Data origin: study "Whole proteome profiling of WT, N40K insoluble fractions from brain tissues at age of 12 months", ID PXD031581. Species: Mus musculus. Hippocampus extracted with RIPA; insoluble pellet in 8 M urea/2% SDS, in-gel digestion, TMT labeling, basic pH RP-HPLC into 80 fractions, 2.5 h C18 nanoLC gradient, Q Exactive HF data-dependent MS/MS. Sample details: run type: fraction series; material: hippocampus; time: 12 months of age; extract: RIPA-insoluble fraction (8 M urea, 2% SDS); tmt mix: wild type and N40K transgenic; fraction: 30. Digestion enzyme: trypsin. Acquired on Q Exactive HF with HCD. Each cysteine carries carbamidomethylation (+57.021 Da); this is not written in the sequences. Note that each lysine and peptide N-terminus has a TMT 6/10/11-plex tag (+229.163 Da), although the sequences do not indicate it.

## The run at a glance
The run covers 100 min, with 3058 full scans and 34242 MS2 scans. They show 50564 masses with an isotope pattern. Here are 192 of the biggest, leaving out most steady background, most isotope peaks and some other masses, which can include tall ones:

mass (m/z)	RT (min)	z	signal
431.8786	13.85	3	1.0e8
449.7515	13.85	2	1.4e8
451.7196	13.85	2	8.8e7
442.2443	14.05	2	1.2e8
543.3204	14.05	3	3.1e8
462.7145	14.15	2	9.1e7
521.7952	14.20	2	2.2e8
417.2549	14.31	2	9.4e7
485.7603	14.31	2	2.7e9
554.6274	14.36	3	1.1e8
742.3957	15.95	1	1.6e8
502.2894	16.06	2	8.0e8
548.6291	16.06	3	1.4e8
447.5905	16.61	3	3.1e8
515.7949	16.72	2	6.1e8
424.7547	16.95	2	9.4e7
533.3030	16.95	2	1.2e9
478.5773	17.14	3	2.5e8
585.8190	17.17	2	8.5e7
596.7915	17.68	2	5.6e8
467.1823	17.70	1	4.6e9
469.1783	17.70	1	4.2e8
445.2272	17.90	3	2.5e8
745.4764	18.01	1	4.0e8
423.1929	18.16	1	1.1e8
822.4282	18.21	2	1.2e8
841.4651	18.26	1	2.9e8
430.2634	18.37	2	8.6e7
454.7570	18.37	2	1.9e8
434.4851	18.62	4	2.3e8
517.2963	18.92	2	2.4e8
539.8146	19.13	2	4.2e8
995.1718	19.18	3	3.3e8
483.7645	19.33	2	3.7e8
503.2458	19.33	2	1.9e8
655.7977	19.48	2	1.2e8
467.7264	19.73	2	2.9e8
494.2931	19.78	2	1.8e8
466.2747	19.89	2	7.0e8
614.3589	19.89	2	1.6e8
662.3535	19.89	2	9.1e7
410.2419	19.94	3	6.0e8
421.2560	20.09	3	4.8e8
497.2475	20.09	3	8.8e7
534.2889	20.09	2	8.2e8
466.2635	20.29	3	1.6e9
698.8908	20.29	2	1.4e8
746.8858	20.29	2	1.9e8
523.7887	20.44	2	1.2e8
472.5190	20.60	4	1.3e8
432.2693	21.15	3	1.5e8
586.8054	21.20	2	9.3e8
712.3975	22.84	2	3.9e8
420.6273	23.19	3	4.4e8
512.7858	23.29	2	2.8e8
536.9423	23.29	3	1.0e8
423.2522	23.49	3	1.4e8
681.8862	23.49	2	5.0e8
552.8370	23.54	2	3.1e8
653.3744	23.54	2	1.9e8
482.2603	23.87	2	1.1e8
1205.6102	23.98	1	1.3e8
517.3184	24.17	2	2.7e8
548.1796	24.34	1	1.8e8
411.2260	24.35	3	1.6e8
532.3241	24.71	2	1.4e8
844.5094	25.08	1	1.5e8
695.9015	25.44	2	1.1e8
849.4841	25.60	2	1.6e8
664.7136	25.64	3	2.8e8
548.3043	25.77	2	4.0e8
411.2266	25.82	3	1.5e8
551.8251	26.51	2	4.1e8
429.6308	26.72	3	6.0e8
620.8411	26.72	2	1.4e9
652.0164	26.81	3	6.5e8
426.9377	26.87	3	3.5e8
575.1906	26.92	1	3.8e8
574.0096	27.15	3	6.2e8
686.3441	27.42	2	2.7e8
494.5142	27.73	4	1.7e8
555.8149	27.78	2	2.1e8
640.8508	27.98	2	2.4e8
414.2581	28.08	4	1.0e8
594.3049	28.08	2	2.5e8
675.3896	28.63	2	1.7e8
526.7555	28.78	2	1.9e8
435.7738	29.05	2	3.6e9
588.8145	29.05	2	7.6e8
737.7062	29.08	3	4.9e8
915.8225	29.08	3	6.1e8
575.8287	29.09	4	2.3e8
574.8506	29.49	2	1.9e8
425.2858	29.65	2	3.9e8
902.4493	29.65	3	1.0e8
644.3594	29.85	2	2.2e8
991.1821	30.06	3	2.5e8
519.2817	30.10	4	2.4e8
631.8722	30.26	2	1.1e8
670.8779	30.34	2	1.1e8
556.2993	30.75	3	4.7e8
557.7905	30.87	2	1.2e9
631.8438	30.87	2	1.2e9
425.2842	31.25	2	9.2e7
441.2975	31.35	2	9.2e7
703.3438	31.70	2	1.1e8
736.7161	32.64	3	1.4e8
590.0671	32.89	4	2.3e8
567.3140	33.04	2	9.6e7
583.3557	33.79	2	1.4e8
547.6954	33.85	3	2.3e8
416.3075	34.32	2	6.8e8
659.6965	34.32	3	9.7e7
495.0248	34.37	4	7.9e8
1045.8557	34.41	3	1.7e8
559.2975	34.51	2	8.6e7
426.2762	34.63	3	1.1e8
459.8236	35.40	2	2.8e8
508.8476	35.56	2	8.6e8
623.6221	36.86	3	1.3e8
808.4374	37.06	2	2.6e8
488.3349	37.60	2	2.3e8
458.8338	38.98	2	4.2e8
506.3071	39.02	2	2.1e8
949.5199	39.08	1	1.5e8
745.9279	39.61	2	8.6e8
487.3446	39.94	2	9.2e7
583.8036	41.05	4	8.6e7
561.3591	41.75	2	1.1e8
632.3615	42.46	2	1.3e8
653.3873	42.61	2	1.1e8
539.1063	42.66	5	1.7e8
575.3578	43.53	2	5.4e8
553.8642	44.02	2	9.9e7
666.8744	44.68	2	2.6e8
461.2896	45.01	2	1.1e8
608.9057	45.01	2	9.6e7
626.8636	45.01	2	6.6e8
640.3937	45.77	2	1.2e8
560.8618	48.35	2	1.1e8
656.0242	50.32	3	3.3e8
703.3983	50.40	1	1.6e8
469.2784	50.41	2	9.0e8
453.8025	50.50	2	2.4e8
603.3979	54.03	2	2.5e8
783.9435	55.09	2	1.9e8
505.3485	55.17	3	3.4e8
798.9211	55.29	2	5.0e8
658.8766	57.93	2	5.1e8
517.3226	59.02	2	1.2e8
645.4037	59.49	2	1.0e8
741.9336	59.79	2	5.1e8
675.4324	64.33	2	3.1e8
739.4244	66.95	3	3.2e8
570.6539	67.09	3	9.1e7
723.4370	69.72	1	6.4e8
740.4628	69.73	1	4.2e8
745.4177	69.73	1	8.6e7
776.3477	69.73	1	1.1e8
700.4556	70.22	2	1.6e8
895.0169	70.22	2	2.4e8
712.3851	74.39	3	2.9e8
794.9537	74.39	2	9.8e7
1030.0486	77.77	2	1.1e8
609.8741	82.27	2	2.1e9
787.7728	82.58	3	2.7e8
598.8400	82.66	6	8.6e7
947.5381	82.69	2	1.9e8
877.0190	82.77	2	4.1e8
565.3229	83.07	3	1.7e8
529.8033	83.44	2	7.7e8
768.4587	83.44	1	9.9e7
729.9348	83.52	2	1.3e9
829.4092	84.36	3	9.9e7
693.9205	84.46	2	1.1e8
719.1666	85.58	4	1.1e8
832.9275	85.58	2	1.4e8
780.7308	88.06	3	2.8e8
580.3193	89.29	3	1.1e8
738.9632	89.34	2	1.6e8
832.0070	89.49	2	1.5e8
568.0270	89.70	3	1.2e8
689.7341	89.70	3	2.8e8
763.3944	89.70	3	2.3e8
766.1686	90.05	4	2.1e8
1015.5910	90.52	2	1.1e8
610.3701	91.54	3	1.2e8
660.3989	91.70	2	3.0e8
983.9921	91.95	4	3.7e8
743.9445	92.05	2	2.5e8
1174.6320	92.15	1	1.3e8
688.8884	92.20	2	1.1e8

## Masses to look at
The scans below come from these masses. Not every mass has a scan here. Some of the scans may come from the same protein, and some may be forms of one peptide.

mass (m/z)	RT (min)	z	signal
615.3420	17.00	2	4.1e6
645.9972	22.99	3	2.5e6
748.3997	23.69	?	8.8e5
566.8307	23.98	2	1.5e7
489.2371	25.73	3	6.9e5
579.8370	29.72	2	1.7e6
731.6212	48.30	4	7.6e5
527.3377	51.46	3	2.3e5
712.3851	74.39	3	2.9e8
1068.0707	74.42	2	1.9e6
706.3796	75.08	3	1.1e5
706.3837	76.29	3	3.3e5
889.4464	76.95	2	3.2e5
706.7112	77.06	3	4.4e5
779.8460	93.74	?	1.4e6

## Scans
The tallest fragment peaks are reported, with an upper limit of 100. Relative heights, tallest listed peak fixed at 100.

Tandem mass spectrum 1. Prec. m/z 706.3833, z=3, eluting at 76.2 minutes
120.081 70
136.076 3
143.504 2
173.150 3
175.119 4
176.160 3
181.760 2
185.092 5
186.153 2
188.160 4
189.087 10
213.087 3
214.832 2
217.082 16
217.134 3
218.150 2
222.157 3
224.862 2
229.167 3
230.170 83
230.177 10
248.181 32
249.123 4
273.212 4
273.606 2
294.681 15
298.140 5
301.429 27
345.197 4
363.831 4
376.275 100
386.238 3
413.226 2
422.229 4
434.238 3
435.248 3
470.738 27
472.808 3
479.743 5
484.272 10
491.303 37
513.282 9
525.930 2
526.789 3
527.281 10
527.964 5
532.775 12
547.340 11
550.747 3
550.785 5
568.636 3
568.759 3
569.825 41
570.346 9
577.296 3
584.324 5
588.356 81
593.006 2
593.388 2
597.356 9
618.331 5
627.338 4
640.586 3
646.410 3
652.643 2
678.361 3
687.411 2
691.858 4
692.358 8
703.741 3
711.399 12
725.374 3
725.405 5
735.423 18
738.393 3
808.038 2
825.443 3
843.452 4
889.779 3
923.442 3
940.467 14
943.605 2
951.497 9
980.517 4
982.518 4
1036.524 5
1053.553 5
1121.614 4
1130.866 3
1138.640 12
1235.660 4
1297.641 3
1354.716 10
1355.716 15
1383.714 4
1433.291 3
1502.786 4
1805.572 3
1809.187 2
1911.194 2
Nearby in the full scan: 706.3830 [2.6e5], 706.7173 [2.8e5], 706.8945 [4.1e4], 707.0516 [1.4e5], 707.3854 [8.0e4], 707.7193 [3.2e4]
Top candidate: DRINDD(-h2o)LISEFPDK
Confidence in the match: very likely
From: Disks large homolog 2 (Dlg2, Q91XM9)
Fragment matches: 120.081 is imm(F), 185.092 is PD-28 internal, 189.087 is SE-28 internal, 213.087 is PD internal, 217.082 is SE internal, 230.170 is tag ion, 294.681 is y3^2, 345.197 is b1, 376.275 is y1, 413.226 is b5-18^2, 422.229 is b5^2, 470.738 is b6^2, 484.272 is b2-17, 491.303 is y2, 527.281 is b7^2, 570.346 is y3-18, 588.356 is y3, 597.356 is b3-17, 618.331 is b9-18^2, 627.338 is b9^2, 691.858 is b10^2, 711.399 is b4-17, 735.423 is y4, 825.443 is b5-18, 843.452 is b5, 923.442 is b6-17, 940.467 is b6, 951.497 is y6, 1036.524 is b7-17, 1053.553 is b7, 1235.660 is b9-18

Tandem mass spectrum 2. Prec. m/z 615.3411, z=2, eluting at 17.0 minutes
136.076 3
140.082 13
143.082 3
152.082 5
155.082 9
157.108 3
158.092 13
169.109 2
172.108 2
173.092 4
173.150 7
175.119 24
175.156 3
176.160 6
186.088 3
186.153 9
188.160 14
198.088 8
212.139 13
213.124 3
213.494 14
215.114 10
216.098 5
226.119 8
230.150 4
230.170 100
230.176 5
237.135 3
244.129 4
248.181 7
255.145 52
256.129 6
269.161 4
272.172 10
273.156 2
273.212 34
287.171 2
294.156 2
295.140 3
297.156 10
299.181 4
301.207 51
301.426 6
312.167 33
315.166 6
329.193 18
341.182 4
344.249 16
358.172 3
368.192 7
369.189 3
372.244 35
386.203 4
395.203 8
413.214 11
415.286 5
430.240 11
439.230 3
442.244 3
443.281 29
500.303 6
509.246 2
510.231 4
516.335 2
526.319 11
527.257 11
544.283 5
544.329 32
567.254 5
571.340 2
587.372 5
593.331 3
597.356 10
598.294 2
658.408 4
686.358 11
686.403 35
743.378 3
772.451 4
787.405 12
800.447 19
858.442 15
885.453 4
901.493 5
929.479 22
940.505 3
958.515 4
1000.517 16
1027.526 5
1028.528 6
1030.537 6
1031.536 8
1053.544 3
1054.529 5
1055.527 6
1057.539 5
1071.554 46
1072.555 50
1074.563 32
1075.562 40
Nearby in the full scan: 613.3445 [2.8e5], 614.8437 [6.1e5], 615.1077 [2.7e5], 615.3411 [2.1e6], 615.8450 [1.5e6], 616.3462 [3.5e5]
Top candidate: AAATAANTGPR
Confidence in the match: very likely
From: Centrosomal protein of 170 kDa protein B (Cep170b, Q80U49)
Fragment matches: 143.082 is AA internal, 155.082 is GP internal, 157.108 is y1-18, 158.092 is y1-17, 173.092 is AT internal, 175.119 is y1, 186.088 is AN internal, 198.088 is NT-18 internal, 216.098 is NT internal, 226.119 is AAT-18 internal, 230.170 is tag ion, 244.129 is AAT internal, 255.145 is y2-17, 256.129 is TGP internal, 272.172 is y2, 273.212 is a1, 301.207 is b1, 312.167 is y3-17, 315.166 is AATA internal, 329.193 is y3, 344.249 is a2, 358.172 is TAAN internal, 372.244 is b2, 413.214 is y4-17, 415.286 is a3, 430.240 is y4, 443.281 is b3, 516.335 is a4, 526.319 is b4-18, 527.257 is y5-17, 544.283 is y5, 544.329 is b4, 597.356 is b5-18, 598.294 is y6-17, 658.408 is a6, 686.358 is y7, 686.403 is b6, 772.451 is a7, 787.405 is y8, 800.447 is b7, 858.442 is y9, 901.493 is b8, 929.479 is y10, 940.505 is b9-18, 958.515 is b9

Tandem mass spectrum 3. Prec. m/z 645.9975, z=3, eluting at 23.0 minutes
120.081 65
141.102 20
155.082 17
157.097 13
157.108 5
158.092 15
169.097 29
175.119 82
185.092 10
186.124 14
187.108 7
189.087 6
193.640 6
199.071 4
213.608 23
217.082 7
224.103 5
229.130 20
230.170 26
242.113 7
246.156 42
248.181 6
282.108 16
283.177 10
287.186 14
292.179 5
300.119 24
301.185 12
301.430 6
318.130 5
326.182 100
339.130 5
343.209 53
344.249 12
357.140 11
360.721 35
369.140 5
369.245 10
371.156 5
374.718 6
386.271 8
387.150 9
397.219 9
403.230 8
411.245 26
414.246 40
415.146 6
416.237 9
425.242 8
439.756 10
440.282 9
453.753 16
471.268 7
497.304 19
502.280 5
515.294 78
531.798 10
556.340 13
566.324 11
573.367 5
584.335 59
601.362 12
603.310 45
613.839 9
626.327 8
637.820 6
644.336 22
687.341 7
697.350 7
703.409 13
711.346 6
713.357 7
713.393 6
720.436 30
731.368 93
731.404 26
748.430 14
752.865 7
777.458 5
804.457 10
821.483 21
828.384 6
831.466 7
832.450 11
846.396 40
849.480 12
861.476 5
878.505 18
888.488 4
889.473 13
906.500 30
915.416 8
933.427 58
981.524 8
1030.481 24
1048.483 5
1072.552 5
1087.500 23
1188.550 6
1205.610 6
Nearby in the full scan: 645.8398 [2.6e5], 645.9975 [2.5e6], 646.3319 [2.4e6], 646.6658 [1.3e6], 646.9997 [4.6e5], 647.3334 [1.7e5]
Top candidate: RAGSFTGPSDSETAPAR
Confidence in the match: near certain
From: Centrosomal protein of 170 kDa protein B (Cep170b, Q80U49)
Fragment matches: 120.081 is imm(F), 141.102 is AP-28 internal, 155.082 is GP internal, 157.097 is PS-28 internal, 157.108 is y1-18, 158.092 is y1-17, 169.097 is AP internal, 175.119 is y1, 185.092 is PS internal, 189.087 is SE-28 internal, 193.640 is b1^2, 199.071 is SE-18 internal, 217.082 is SE internal, 224.103 is GPS-18 internal, 229.130 is y2-17, 230.170 is tag ion, 242.113 is GPS internal, 246.156 is y2, 282.108 is PSD-18 internal, 292.179 is b4-18^2, 300.119 is PSD internal, 301.185 is b4^2, 318.130 is SET internal, 326.182 is y3-17, 343.209 is y3, 357.140 is GPSD internal, 374.718 is b5^2, 386.271 is b1, 387.150 is PSDS internal, 397.219 is y4-17, 414.246 is y4, 416.237 is b6-18^2, 425.242 is b6^2, 440.282 is b2-17, 453.753 is b7^2, 497.304 is b3-17, 502.280 is b8^2, 515.294 is y5, 573.367 is a4, 584.335 is b4-17, 601.362 is b4, 603.310 is b10^2, 626.327 is y6-18, 637.820 is b11-18^2, 644.336 is y6, 711.346 is b12^2, 713.357 is y7-18, 720.436 is a5, 731.368 is y7, 731.404 is b5-17, 748.430 is b5, 752.865 is b13-18^2, 821.483 is a6, 828.384 is y8-18, 831.466 is b6-18, 832.450 is b6-17, 846.396 is y8, 849.480 is b6, 878.505 is a7, 888.488 is b7-18, 889.473 is b7-17, 906.500 is b7, 915.416 is y9-18, 933.427 is y9, 1030.481 is y10, 1087.500 is y11, 1188.550 is y12, 1205.610 is b10

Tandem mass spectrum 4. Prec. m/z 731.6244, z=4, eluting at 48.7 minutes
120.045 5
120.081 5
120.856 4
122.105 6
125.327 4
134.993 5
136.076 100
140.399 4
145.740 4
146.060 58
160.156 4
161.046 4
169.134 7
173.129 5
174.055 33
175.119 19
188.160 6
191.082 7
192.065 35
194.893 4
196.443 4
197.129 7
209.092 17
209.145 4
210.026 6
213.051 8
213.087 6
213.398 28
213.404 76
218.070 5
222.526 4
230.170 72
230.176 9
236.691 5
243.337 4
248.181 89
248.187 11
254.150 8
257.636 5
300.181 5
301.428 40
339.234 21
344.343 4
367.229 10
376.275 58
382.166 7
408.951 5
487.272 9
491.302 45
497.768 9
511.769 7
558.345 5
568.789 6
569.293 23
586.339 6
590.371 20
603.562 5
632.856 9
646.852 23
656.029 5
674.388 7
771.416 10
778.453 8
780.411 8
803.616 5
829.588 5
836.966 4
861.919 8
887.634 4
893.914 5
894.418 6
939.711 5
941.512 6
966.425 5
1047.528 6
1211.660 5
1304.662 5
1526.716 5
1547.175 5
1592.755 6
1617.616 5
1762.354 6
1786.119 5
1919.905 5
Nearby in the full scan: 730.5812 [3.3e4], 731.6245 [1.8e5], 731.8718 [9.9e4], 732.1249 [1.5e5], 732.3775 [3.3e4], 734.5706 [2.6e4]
Top candidate: HM(ox)LGEDDYTRPPEPVYSTVN(deam)K
Confidence in the match: likely
Also possible: HMLGEDDYTRPP(ox)EPVYSTVN(deam)K (long shot); HMLGEDDYTRP(ox)PEPVYSTVN(deam)K (long shot)
From: Disks large homolog 2 (Dlg2, Q91XM9), if the peptide is right
Fragment matches for the first candidate: 136.076 is imm(Y), 230.170 is tag ion, 257.636 is b2^2, 339.234 is a1, 367.229 is b1, 376.275 is y1, 491.302 is y2, 590.371 is y3, 674.388 is y4-17, 778.453 is y5, 893.914 is b13^2, 894.418 is b13^2 M+1, 941.512 is y6

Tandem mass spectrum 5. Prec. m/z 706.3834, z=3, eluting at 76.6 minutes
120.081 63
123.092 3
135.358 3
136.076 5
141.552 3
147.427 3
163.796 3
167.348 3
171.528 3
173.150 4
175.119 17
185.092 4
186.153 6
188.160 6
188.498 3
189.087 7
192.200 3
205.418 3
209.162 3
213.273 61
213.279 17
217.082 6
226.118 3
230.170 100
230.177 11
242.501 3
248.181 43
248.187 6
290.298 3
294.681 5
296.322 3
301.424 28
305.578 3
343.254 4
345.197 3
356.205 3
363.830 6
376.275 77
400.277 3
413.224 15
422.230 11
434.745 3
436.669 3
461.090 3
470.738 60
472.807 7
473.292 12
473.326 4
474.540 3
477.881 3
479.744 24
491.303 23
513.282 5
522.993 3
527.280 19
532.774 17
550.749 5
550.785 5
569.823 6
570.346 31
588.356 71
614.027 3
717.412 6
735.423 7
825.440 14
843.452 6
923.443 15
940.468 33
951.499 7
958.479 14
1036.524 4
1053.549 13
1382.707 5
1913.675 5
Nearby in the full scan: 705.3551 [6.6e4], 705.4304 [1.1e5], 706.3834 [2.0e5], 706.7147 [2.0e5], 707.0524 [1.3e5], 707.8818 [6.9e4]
Top candidate: unassigned

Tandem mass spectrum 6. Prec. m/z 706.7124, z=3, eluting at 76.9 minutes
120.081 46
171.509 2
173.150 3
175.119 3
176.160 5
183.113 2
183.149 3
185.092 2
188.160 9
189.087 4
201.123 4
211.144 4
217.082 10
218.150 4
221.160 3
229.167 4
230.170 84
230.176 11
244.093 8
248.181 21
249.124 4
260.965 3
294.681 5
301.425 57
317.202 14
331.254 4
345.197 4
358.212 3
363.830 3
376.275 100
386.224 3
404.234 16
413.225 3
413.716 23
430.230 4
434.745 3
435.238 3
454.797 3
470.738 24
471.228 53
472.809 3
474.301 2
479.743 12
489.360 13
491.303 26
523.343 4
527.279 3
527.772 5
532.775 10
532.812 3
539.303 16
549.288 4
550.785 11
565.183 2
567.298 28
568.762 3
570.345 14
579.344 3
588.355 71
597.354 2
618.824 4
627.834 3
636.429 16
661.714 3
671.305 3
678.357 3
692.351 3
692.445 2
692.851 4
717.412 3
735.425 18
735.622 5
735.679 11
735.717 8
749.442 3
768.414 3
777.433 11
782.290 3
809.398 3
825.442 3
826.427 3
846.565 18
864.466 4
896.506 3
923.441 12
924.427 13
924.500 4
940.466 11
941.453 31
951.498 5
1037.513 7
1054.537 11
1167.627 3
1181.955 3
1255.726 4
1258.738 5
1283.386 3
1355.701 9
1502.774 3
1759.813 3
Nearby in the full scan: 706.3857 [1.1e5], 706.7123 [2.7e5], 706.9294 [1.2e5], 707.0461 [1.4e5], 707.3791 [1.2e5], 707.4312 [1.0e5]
Compared with scan 1, the neutral mass is about 0.99 Da heavier. Shared peaks include scan 1's b1, y1, y2, y3, y3^2, y4 and y6. Moved by the same mass, divided by the ion's charge: that scan's b6 to 941.453, b6^2 to 471.228, b7 to 1054.537, b7^2 to 527.772, b9^2 to 627.834.
Top candidate: DRIN(-nh3)DDLISEFPDK
Confidence in the match: toss-up
From: Disks large homolog 2 (Dlg2, Q91XM9), if the peptide is right
Fragment matches: 120.081 is imm(F), 183.113 is IS-18 internal, 189.087 is SE-28 internal, 201.123 is IS internal, 217.082 is SE internal, 230.170 is tag ion, 294.681 is y3^2, 317.202 is a1, 345.197 is b1, 376.275 is y1, 413.716 is b5^2, 471.228 is b6^2, 491.303 is y2, 527.772 is b7^2, 570.345 is y3-18, 588.355 is y3, 597.354 is b3-17, 618.824 is b9-18^2, 627.834 is b9^2, 692.351 is b10^2, 692.851 is b10^2 M+1, 717.412 is y4-18, 735.425 is y4, 826.427 is b5, 864.466 is y5, 923.441 is b6-18, 924.427 is b6-17, 941.453 is b6, 951.498 is y6, 1037.513 is b7-17, 1054.537 is b7, 1167.627 is b8

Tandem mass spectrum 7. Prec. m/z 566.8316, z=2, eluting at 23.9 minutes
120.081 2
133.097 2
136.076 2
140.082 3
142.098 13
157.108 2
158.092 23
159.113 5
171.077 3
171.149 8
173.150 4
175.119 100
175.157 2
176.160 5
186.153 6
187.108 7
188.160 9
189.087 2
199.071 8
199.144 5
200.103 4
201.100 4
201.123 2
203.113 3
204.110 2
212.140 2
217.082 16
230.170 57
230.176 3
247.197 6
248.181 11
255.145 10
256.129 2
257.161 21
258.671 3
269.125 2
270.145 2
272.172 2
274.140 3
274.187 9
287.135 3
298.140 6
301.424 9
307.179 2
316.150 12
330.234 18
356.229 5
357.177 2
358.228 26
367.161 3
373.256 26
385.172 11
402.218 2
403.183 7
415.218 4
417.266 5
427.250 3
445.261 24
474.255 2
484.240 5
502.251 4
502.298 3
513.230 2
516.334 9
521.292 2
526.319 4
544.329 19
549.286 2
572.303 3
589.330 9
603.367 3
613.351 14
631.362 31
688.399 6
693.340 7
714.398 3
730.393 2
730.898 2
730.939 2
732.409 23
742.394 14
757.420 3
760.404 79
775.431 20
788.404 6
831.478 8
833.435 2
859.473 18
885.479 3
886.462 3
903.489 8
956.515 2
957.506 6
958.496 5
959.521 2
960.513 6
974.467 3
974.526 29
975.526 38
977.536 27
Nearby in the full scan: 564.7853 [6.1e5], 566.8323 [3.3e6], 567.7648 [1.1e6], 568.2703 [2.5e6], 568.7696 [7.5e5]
Top candidate: QSVSEVVR
Confidence in the match: near certain
From: Dedicator of cytokinesis 9 (Dock9, E9QMR2)
Fragment matches: 157.108 is y1-18, 158.092 is y1-17, 159.113 is SV-28 internal, 171.149 is VV-28 internal, 175.119 is y1, 187.108 is SV internal, 189.087 is SE-28 internal, 199.071 is SE-18 internal, 199.144 is VV internal, 217.082 is SE internal, 230.170 is tag ion, 256.129 is SVS-18 internal, 257.161 is y2-17, 274.140 is SVS internal, 274.187 is y2, 298.140 is VSE-18 internal, 316.150 is VSE internal, 330.234 is a1, 356.229 is y3-17, 358.228 is b1, 373.256 is y3, 403.183 is SVSE internal, 415.218 is VSEV internal, 417.266 is a2, 427.250 is b2-18, 445.261 is b2, 502.298 is y4, 516.334 is a3, 526.319 is b3-18, 544.329 is b3, 572.303 is y5-17, 589.330 is y5, 603.367 is a4, 613.351 is b4-18, 631.362 is b4, 688.399 is y6, 732.409 is a5, 742.394 is b5-18, 757.420 is y7-18, 760.404 is b5, 775.431 is y7, 831.478 is a6, 859.473 is b6

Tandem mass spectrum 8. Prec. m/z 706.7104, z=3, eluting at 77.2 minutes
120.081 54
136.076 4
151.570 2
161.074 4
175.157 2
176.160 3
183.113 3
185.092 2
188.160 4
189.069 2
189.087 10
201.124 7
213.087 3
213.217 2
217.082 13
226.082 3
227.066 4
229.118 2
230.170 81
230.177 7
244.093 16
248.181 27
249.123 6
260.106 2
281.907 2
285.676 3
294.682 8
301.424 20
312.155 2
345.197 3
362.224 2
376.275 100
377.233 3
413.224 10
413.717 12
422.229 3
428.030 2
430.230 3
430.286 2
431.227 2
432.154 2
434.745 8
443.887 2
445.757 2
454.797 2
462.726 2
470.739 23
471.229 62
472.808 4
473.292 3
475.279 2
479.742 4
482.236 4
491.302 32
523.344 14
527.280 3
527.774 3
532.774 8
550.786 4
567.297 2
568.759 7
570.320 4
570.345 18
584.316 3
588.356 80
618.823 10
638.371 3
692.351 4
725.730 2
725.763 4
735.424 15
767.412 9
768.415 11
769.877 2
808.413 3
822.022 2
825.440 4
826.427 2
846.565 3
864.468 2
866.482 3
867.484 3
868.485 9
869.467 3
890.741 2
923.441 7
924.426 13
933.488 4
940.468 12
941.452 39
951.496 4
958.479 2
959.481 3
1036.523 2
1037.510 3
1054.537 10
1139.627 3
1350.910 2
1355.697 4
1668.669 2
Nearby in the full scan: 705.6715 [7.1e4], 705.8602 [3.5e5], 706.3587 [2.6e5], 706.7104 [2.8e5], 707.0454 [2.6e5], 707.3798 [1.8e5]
Top candidate: unassigned

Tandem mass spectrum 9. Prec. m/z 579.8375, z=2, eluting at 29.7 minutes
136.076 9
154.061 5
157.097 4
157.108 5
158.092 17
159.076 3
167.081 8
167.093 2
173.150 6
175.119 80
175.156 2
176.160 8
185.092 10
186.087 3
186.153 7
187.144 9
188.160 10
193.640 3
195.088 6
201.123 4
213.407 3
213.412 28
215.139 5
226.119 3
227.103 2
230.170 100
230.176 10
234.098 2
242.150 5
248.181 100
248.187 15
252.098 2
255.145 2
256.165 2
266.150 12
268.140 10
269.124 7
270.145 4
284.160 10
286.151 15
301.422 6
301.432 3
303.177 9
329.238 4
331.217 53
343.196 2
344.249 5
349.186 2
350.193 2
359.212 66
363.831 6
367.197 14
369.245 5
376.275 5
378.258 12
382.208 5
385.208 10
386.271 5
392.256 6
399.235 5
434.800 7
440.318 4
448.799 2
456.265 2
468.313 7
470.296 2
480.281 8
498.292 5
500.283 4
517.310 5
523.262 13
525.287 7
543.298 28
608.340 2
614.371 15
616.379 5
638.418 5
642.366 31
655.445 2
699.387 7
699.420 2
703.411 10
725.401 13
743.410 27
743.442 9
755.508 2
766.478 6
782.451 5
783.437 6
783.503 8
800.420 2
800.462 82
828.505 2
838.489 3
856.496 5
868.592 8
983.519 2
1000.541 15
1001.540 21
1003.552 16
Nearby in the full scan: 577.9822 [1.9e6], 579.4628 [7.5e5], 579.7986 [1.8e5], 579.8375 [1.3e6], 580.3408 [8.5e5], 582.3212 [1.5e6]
Top candidate: Q(deam)PSVTLQR
Confidence in the match: near certain
From: Disks large homolog 2 (Dlg2, Q91XM9)
Fragment matches: 157.097 is PS-28 internal, 157.108 is y1-18, 158.092 is y1-17, 167.081 is PS-18 internal, 175.119 is y1, 185.092 is PS internal, 187.144 is TL-28 internal, 201.123 is VT internal, 215.139 is TL internal, 230.170 is tag ion, 242.150 is LQ internal, 266.150 is PSV-18 internal, 284.160 is PSV internal, 286.151 is y2-17, 303.177 is y2, 331.217 is a1, 343.196 is TLQ internal, 359.212 is b1, 385.208 is PSVT internal, 399.235 is y3-17, 456.265 is b2, 498.292 is PSVTL internal, 500.283 is y4-17, 517.310 is y4, 525.287 is b3-18, 543.298 is b3, 614.371 is a4, 616.379 is y5, 642.366 is b4, 703.411 is y6, 725.401 is b5-18, 743.410 is b5, 782.451 is y7-18, 783.437 is y7-17, 800.462 is y7, 828.505 is a6, 838.489 is b6-18, 856.496 is b6

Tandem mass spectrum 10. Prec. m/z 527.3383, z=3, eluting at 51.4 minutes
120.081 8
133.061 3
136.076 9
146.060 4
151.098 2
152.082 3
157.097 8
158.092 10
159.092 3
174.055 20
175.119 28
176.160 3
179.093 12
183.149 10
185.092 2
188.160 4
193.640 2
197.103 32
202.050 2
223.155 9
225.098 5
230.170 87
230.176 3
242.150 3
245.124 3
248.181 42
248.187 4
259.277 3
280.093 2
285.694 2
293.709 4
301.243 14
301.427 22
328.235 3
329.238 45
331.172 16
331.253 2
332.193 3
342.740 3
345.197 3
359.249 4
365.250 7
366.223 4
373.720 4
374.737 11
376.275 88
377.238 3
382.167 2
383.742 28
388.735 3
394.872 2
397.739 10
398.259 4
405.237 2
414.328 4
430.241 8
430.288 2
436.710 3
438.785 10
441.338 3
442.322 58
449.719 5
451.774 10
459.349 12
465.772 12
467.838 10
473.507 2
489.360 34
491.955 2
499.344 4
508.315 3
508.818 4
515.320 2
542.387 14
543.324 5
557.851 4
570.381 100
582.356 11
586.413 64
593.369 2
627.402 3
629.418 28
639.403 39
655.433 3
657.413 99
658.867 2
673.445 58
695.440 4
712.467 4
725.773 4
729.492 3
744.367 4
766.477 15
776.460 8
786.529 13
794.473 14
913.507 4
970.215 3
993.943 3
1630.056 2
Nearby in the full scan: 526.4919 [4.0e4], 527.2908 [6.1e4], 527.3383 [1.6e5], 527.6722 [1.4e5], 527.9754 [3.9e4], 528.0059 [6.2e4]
Top candidate: VLQSHISPLK
Confidence in the match: near certain
From: Disks large homolog 2 (Dlg2, Q91XM9)
Fragment matches: 157.097 is SP-28 internal, 185.092 is SP internal, 197.103 is SH-28 internal, 225.098 is SH internal, 230.170 is tag ion, 242.150 is LQ internal, 293.709 is y3^2, 301.243 is a1, 329.238 is b1, 359.249 is y1-17, 376.275 is y1, 388.735 is b5-18^2, 397.739 is b5^2, 414.328 is a2, 442.322 is b2, 489.360 is y2, 542.387 is a3, 570.381 is b3, 586.413 is y3, 629.418 is a4, 639.403 is b4-18, 655.433 is y4-18, 657.413 is b4, 673.445 is y4, 766.477 is a5, 776.460 is b5-18, 786.529 is y5, 794.473 is b5

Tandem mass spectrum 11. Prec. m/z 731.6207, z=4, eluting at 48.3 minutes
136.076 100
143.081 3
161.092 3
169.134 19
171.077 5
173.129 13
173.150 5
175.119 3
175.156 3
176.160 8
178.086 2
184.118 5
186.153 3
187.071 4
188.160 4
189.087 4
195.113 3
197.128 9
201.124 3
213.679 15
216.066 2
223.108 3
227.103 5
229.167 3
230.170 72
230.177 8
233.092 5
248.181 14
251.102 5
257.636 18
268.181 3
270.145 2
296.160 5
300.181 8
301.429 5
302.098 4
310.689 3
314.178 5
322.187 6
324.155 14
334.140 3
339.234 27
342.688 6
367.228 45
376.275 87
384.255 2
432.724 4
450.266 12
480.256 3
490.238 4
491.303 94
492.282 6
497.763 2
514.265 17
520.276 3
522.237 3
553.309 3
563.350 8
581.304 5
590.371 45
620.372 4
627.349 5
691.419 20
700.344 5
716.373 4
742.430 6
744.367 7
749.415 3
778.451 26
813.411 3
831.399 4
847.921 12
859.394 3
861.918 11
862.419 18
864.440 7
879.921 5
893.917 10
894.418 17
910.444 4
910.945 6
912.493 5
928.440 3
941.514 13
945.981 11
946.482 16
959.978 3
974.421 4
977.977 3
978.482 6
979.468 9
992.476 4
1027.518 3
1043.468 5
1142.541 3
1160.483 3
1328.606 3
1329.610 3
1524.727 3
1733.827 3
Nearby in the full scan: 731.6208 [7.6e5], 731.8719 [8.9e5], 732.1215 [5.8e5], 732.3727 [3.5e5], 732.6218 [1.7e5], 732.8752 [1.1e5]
Top candidate: HM(ox)LGEDDYTRPPEPVYSTVN(deam)K
Confidence in the match: near certain
From: Disks large homolog 2 (Dlg2, Q91XM9)
Fragment matches: 136.076 is imm(Y), 161.092 is ST-28 internal, 169.134 is PV-28 internal, 171.077 is ST-18 internal, 173.129 is TV-28 internal, 184.118 is b1^2, 187.071 is GE internal, 189.087 is ST internal, 195.113 is PP internal, 197.128 is PV internal, 201.124 is TV internal, 223.108 is YS-28 internal, 227.103 is PE internal, 230.170 is tag ion, 233.092 is YS-18 internal, 251.102 is YS internal, 257.636 is b2^2, 302.098 is GED internal, 314.178 is b3^2, 324.155 is PPE internal, 339.234 is a1, 342.688 is b4^2, 367.228 is b1, 376.275 is y1, 450.266 is b2-64, 480.256 is RPPE internal, 491.303 is y2, 514.265 is b2, 520.276 is PPEPV internal, 522.237 is b7^2, 563.350 is b3-64, 590.371 is y3, 620.372 is b4-64, 627.349 is b3, 691.419 is y4, 749.415 is b5-64, 778.451 is y5, 813.411 is b5, 864.440 is b6-64, 893.917 is b13^2, 894.418 is b13^2 M+1, 928.440 is b6, 941.514 is y6, 979.468 is b7-64, 1043.468 is b7

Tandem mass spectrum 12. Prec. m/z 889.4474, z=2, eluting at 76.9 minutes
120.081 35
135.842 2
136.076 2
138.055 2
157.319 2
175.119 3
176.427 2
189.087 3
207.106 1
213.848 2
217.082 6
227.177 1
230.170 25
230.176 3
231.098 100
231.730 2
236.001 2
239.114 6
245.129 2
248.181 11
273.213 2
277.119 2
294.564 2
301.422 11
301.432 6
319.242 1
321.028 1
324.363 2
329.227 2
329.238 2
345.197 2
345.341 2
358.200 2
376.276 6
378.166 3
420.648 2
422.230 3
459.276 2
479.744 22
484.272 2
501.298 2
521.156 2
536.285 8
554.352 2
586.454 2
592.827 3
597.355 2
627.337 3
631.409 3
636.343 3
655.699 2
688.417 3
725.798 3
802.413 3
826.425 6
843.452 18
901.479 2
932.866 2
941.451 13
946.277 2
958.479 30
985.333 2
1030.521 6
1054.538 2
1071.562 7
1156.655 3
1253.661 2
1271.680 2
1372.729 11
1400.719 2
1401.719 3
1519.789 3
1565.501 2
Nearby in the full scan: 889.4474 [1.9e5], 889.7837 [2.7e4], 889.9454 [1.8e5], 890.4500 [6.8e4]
Top candidate: DRINDDLISEFPD
Confidence in the match: near certain
From: Disks large homolog 2 (Dlg2, Q91XM9)
Fragment matches: 120.081 is imm(F), 189.087 is SE-28 internal, 217.082 is SE internal, 227.177 is LI internal, 230.170 is tag ion, 231.098 is y2, 245.129 is FP internal, 277.119 is EF internal, 345.197 is b1, 378.166 is y3, 479.744 is b6^2, 484.272 is b2-17, 501.298 is b2, 536.285 is b7^2, 592.827 is b8^2, 597.355 is b3-17, 627.337 is b9-18^2, 636.343 is b9^2, 826.425 is b5-17, 843.452 is b5, 941.451 is b6-17, 958.479 is b6, 1054.538 is b7-17, 1071.562 is b7, 1253.661 is b9-18, 1271.680 is b9, 1372.729 is a10, 1400.719 is b10, 1401.719 is b10 M+1

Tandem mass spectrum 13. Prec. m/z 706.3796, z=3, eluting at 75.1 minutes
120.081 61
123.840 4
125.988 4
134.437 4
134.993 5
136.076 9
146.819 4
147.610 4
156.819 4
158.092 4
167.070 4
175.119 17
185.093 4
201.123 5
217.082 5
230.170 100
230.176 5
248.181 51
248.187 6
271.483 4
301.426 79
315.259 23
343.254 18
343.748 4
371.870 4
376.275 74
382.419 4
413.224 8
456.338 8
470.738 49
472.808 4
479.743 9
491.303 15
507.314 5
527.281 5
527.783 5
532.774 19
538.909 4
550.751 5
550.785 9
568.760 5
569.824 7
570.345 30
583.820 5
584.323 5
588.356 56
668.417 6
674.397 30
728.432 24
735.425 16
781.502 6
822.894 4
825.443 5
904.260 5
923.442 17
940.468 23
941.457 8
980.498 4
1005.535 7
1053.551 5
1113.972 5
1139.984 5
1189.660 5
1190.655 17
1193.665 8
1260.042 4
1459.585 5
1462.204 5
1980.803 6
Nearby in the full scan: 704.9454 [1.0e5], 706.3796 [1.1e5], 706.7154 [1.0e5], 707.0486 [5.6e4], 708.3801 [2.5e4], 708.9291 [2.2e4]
Same precursor as scan 1. A modification may sit on another residue here, which would move the fragments between the two sites. The peaks in common include scan 1's b6, b6^2, b7, b7^2, y1, y2, y3 and y4.
Top candidate: DRIND(-h2o)DLISEFPDK
Confidence in the match: likely
Also possible: D(-h2o)RINDDLISEFPDK (long shot)
From: Disks large homolog 2 (Dlg2, Q91XM9)
Fragment matches for the first candidate: 120.081 is imm(F), 201.123 is IS internal, 217.082 is SE internal, 230.170 is tag ion, 376.275 is y1, 413.224 is b5^2, 470.738 is b6^2, 491.303 is y2, 527.281 is b7^2, 527.783 is b7^2 M+1, 570.345 is y3-18, 583.820 is b8^2, 584.323 is b8^2 M+1, 588.356 is y3, 728.432 is b4, 735.425 is y4, 825.443 is b5, 923.442 is b6-17, 940.468 is b6, 1053.551 is b7

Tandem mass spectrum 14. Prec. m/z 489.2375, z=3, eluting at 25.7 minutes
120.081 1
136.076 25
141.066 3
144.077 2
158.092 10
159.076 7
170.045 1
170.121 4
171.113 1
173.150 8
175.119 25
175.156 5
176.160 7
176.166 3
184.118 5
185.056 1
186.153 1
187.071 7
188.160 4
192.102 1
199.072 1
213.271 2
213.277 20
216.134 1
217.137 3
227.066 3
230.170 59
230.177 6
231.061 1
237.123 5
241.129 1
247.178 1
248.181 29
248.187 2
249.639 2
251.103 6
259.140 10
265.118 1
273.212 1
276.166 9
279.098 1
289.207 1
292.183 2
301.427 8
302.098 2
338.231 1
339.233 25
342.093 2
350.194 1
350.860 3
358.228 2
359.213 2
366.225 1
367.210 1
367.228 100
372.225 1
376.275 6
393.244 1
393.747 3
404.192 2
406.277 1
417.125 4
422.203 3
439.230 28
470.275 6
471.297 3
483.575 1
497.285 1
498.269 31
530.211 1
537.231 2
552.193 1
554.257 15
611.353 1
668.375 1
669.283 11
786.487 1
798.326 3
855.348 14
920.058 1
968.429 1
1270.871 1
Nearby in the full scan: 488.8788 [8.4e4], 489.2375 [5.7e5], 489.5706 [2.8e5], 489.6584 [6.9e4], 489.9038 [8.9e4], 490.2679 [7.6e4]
Top candidate: HMLGEDDYTR
Confidence in the match: near certain
From: Disks large homolog 2 (Dlg2, Q91XM9)
Fragment matches: 136.076 is imm(Y), 158.092 is y1-17, 159.076 is GE-28 internal, 171.113 is LG internal, 175.119 is y1, 184.118 is b1^2, 187.071 is GE internal, 230.170 is tag ion, 231.061 is DD internal, 237.123 is YT-28 internal, 249.639 is b2^2, 251.103 is DY-28 internal, 259.140 is y2-17, 265.118 is YT internal, 276.166 is y2, 279.098 is DY internal, 302.098 is GED internal, 339.233 is a1, 367.228 is b1, 417.125 is GEDD internal, 422.203 is y3-17, 439.230 is y3, 470.275 is a2, 498.269 is b2, 537.231 is y4-17, 554.257 is y4, 611.353 is b3, 668.375 is b4, 669.283 is y5, 798.326 is y6, 855.348 is y7, 968.429 is y8

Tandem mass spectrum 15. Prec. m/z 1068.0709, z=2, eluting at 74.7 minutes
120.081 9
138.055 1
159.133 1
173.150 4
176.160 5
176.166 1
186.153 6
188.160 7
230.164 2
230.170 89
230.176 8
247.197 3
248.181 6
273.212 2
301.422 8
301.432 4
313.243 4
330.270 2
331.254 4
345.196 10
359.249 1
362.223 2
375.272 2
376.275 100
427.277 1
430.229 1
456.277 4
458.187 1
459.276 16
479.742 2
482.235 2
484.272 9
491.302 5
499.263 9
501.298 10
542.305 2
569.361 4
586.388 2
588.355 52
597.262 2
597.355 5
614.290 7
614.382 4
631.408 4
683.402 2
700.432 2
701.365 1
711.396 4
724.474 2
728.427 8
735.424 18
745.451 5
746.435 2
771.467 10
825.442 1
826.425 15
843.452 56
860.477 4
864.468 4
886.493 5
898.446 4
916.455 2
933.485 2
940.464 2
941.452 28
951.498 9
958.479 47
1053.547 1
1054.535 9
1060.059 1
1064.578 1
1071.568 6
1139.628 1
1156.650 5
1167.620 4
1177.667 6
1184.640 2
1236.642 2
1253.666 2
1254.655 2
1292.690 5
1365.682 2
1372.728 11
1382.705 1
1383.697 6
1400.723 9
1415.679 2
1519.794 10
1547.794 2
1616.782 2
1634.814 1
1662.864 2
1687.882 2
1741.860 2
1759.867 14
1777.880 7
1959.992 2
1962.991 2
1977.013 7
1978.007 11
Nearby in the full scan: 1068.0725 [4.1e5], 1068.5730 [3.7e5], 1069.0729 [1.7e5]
Relative to scan 1, this peptide measures about 18.00 Da heavier. The peaks in common include scan 1's b1, b5, y1, y2, y3, y4 and y6. Shifted by that mass: that scan's b6 to 958.479, b7 to 1071.568.
Top candidate: DRINDDLISEFPDK
Confidence in the match: near certain
From: Disks large homolog 2 (Dlg2, Q91XM9)
Fragment matches: 120.081 is imm(F), 230.170 is tag ion, 345.196 is b1, 359.249 is y1-17, 376.275 is y1, 458.187 is INDD internal, 484.272 is b2-17, 491.302 is y2, 499.263 is RIND internal, 501.298 is b2, 586.388 is a3, 588.355 is y3, 597.355 is b3-17, 614.382 is b3, 700.432 is a4, 711.396 is b4-17, 728.427 is b4, 735.424 is y4, 825.442 is b5-18, 826.425 is b5-17, 843.452 is b5, 864.468 is y5, 933.485 is y6-18, 940.464 is b6-18, 941.452 is b6-17, 951.498 is y6, 958.479 is b6, 1053.547 is b7-18, 1054.535 is b7-17, 1064.578 is y7, 1071.568 is b7, 1156.650 is a8, 1167.620 is b8-17, 1177.667 is y8, 1184.640 is b8, 1253.666 is b9-18, 1254.655 is b9-17, 1292.690 is y9, 1372.728 is a10, 1382.705 is b10-18, 1383.697 is b10-17, 1400.723 is b10, 1519.794 is a11, 1547.794 is b11, 1741.860 is b13-18, 1759.867 is b13

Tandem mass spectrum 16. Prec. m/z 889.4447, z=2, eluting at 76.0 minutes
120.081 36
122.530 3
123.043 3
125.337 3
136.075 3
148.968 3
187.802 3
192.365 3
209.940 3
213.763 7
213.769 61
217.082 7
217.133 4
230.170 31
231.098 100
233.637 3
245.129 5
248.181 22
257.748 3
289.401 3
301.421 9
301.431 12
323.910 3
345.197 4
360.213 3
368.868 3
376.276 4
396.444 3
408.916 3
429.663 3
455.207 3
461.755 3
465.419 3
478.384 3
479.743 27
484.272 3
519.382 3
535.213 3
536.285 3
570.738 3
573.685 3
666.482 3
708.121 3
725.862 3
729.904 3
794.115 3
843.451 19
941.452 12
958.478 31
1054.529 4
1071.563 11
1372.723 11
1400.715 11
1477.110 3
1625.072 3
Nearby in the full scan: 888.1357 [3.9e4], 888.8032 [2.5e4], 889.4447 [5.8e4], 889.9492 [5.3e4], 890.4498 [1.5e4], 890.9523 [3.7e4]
The same precursor as scan 12. The peaks in common include that scan's b1, b5, b6, b6^2, b7, b7^2, b10 and y2.
Top candidate: DRINDDLISEFPD
Confidence in the match: near certain
From: Disks large homolog 2 (Dlg2, Q91XM9)
Fragment matches: 120.081 is imm(F), 217.082 is SE internal, 217.133 is FP-28 internal, 230.170 is tag ion, 231.098 is y2, 245.129 is FP internal, 345.197 is b1, 479.743 is b6^2, 484.272 is b2-17, 536.285 is b7^2, 843.451 is b5, 941.452 is b6-17, 958.478 is b6, 1054.529 is b7-17, 1071.563 is b7, 1372.723 is a10, 1400.715 is b10

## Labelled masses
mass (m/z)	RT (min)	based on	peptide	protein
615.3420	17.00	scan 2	AAATAANTGPR	Cep170b
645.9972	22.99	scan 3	RAGSFTGPSDSETAPAR	Cep170b
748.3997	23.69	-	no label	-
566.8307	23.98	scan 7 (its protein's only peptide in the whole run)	QSVSEVVR	Dock9 (rests on one peptide)
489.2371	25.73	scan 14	HMLGEDDYTR	Dlg2
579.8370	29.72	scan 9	Q(deam)PSVTLQR	Dlg2
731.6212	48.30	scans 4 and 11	HM(ox)LGEDDYTRPPEPVYSTVN(deam)K	Dlg2
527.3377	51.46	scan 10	VLQSHISPLK	Dlg2
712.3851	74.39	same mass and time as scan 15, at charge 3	DRINDDLISEFPDK	Dlg2
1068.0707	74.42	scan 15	DRINDDLISEFPDK	Dlg2
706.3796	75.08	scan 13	DRIND(-h2o)DLISEFPDK (site uncertain)	Dlg2
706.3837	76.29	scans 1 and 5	DRINDD(-h2o)LISEFPDK	Dlg2
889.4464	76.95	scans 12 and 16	DRINDDLISEFPD	Dlg2
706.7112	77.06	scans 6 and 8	DRIN(-nh3)DDLISEFPDK (uncertain)	Dlg2, if the peptide is right
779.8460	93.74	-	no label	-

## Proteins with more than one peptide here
- Scans 1, 9, 10, 11, 12, 13, 14, 15 and 16: 6 peptides of Disks large homolog 2 (Dlg2, Q91XM9). These scans cover residues 59-68, 333-353, 404-411 and 673-686 of its 852 residues. Scans 4 and 6 may belong here too.
- Scans 2 and 3: 2 peptides of Centrosomal protein of 170 kDa protein B (Cep170b, Q80U49). These scans cover residues 1163-1179 and 1208-1218 of its 1574 residues.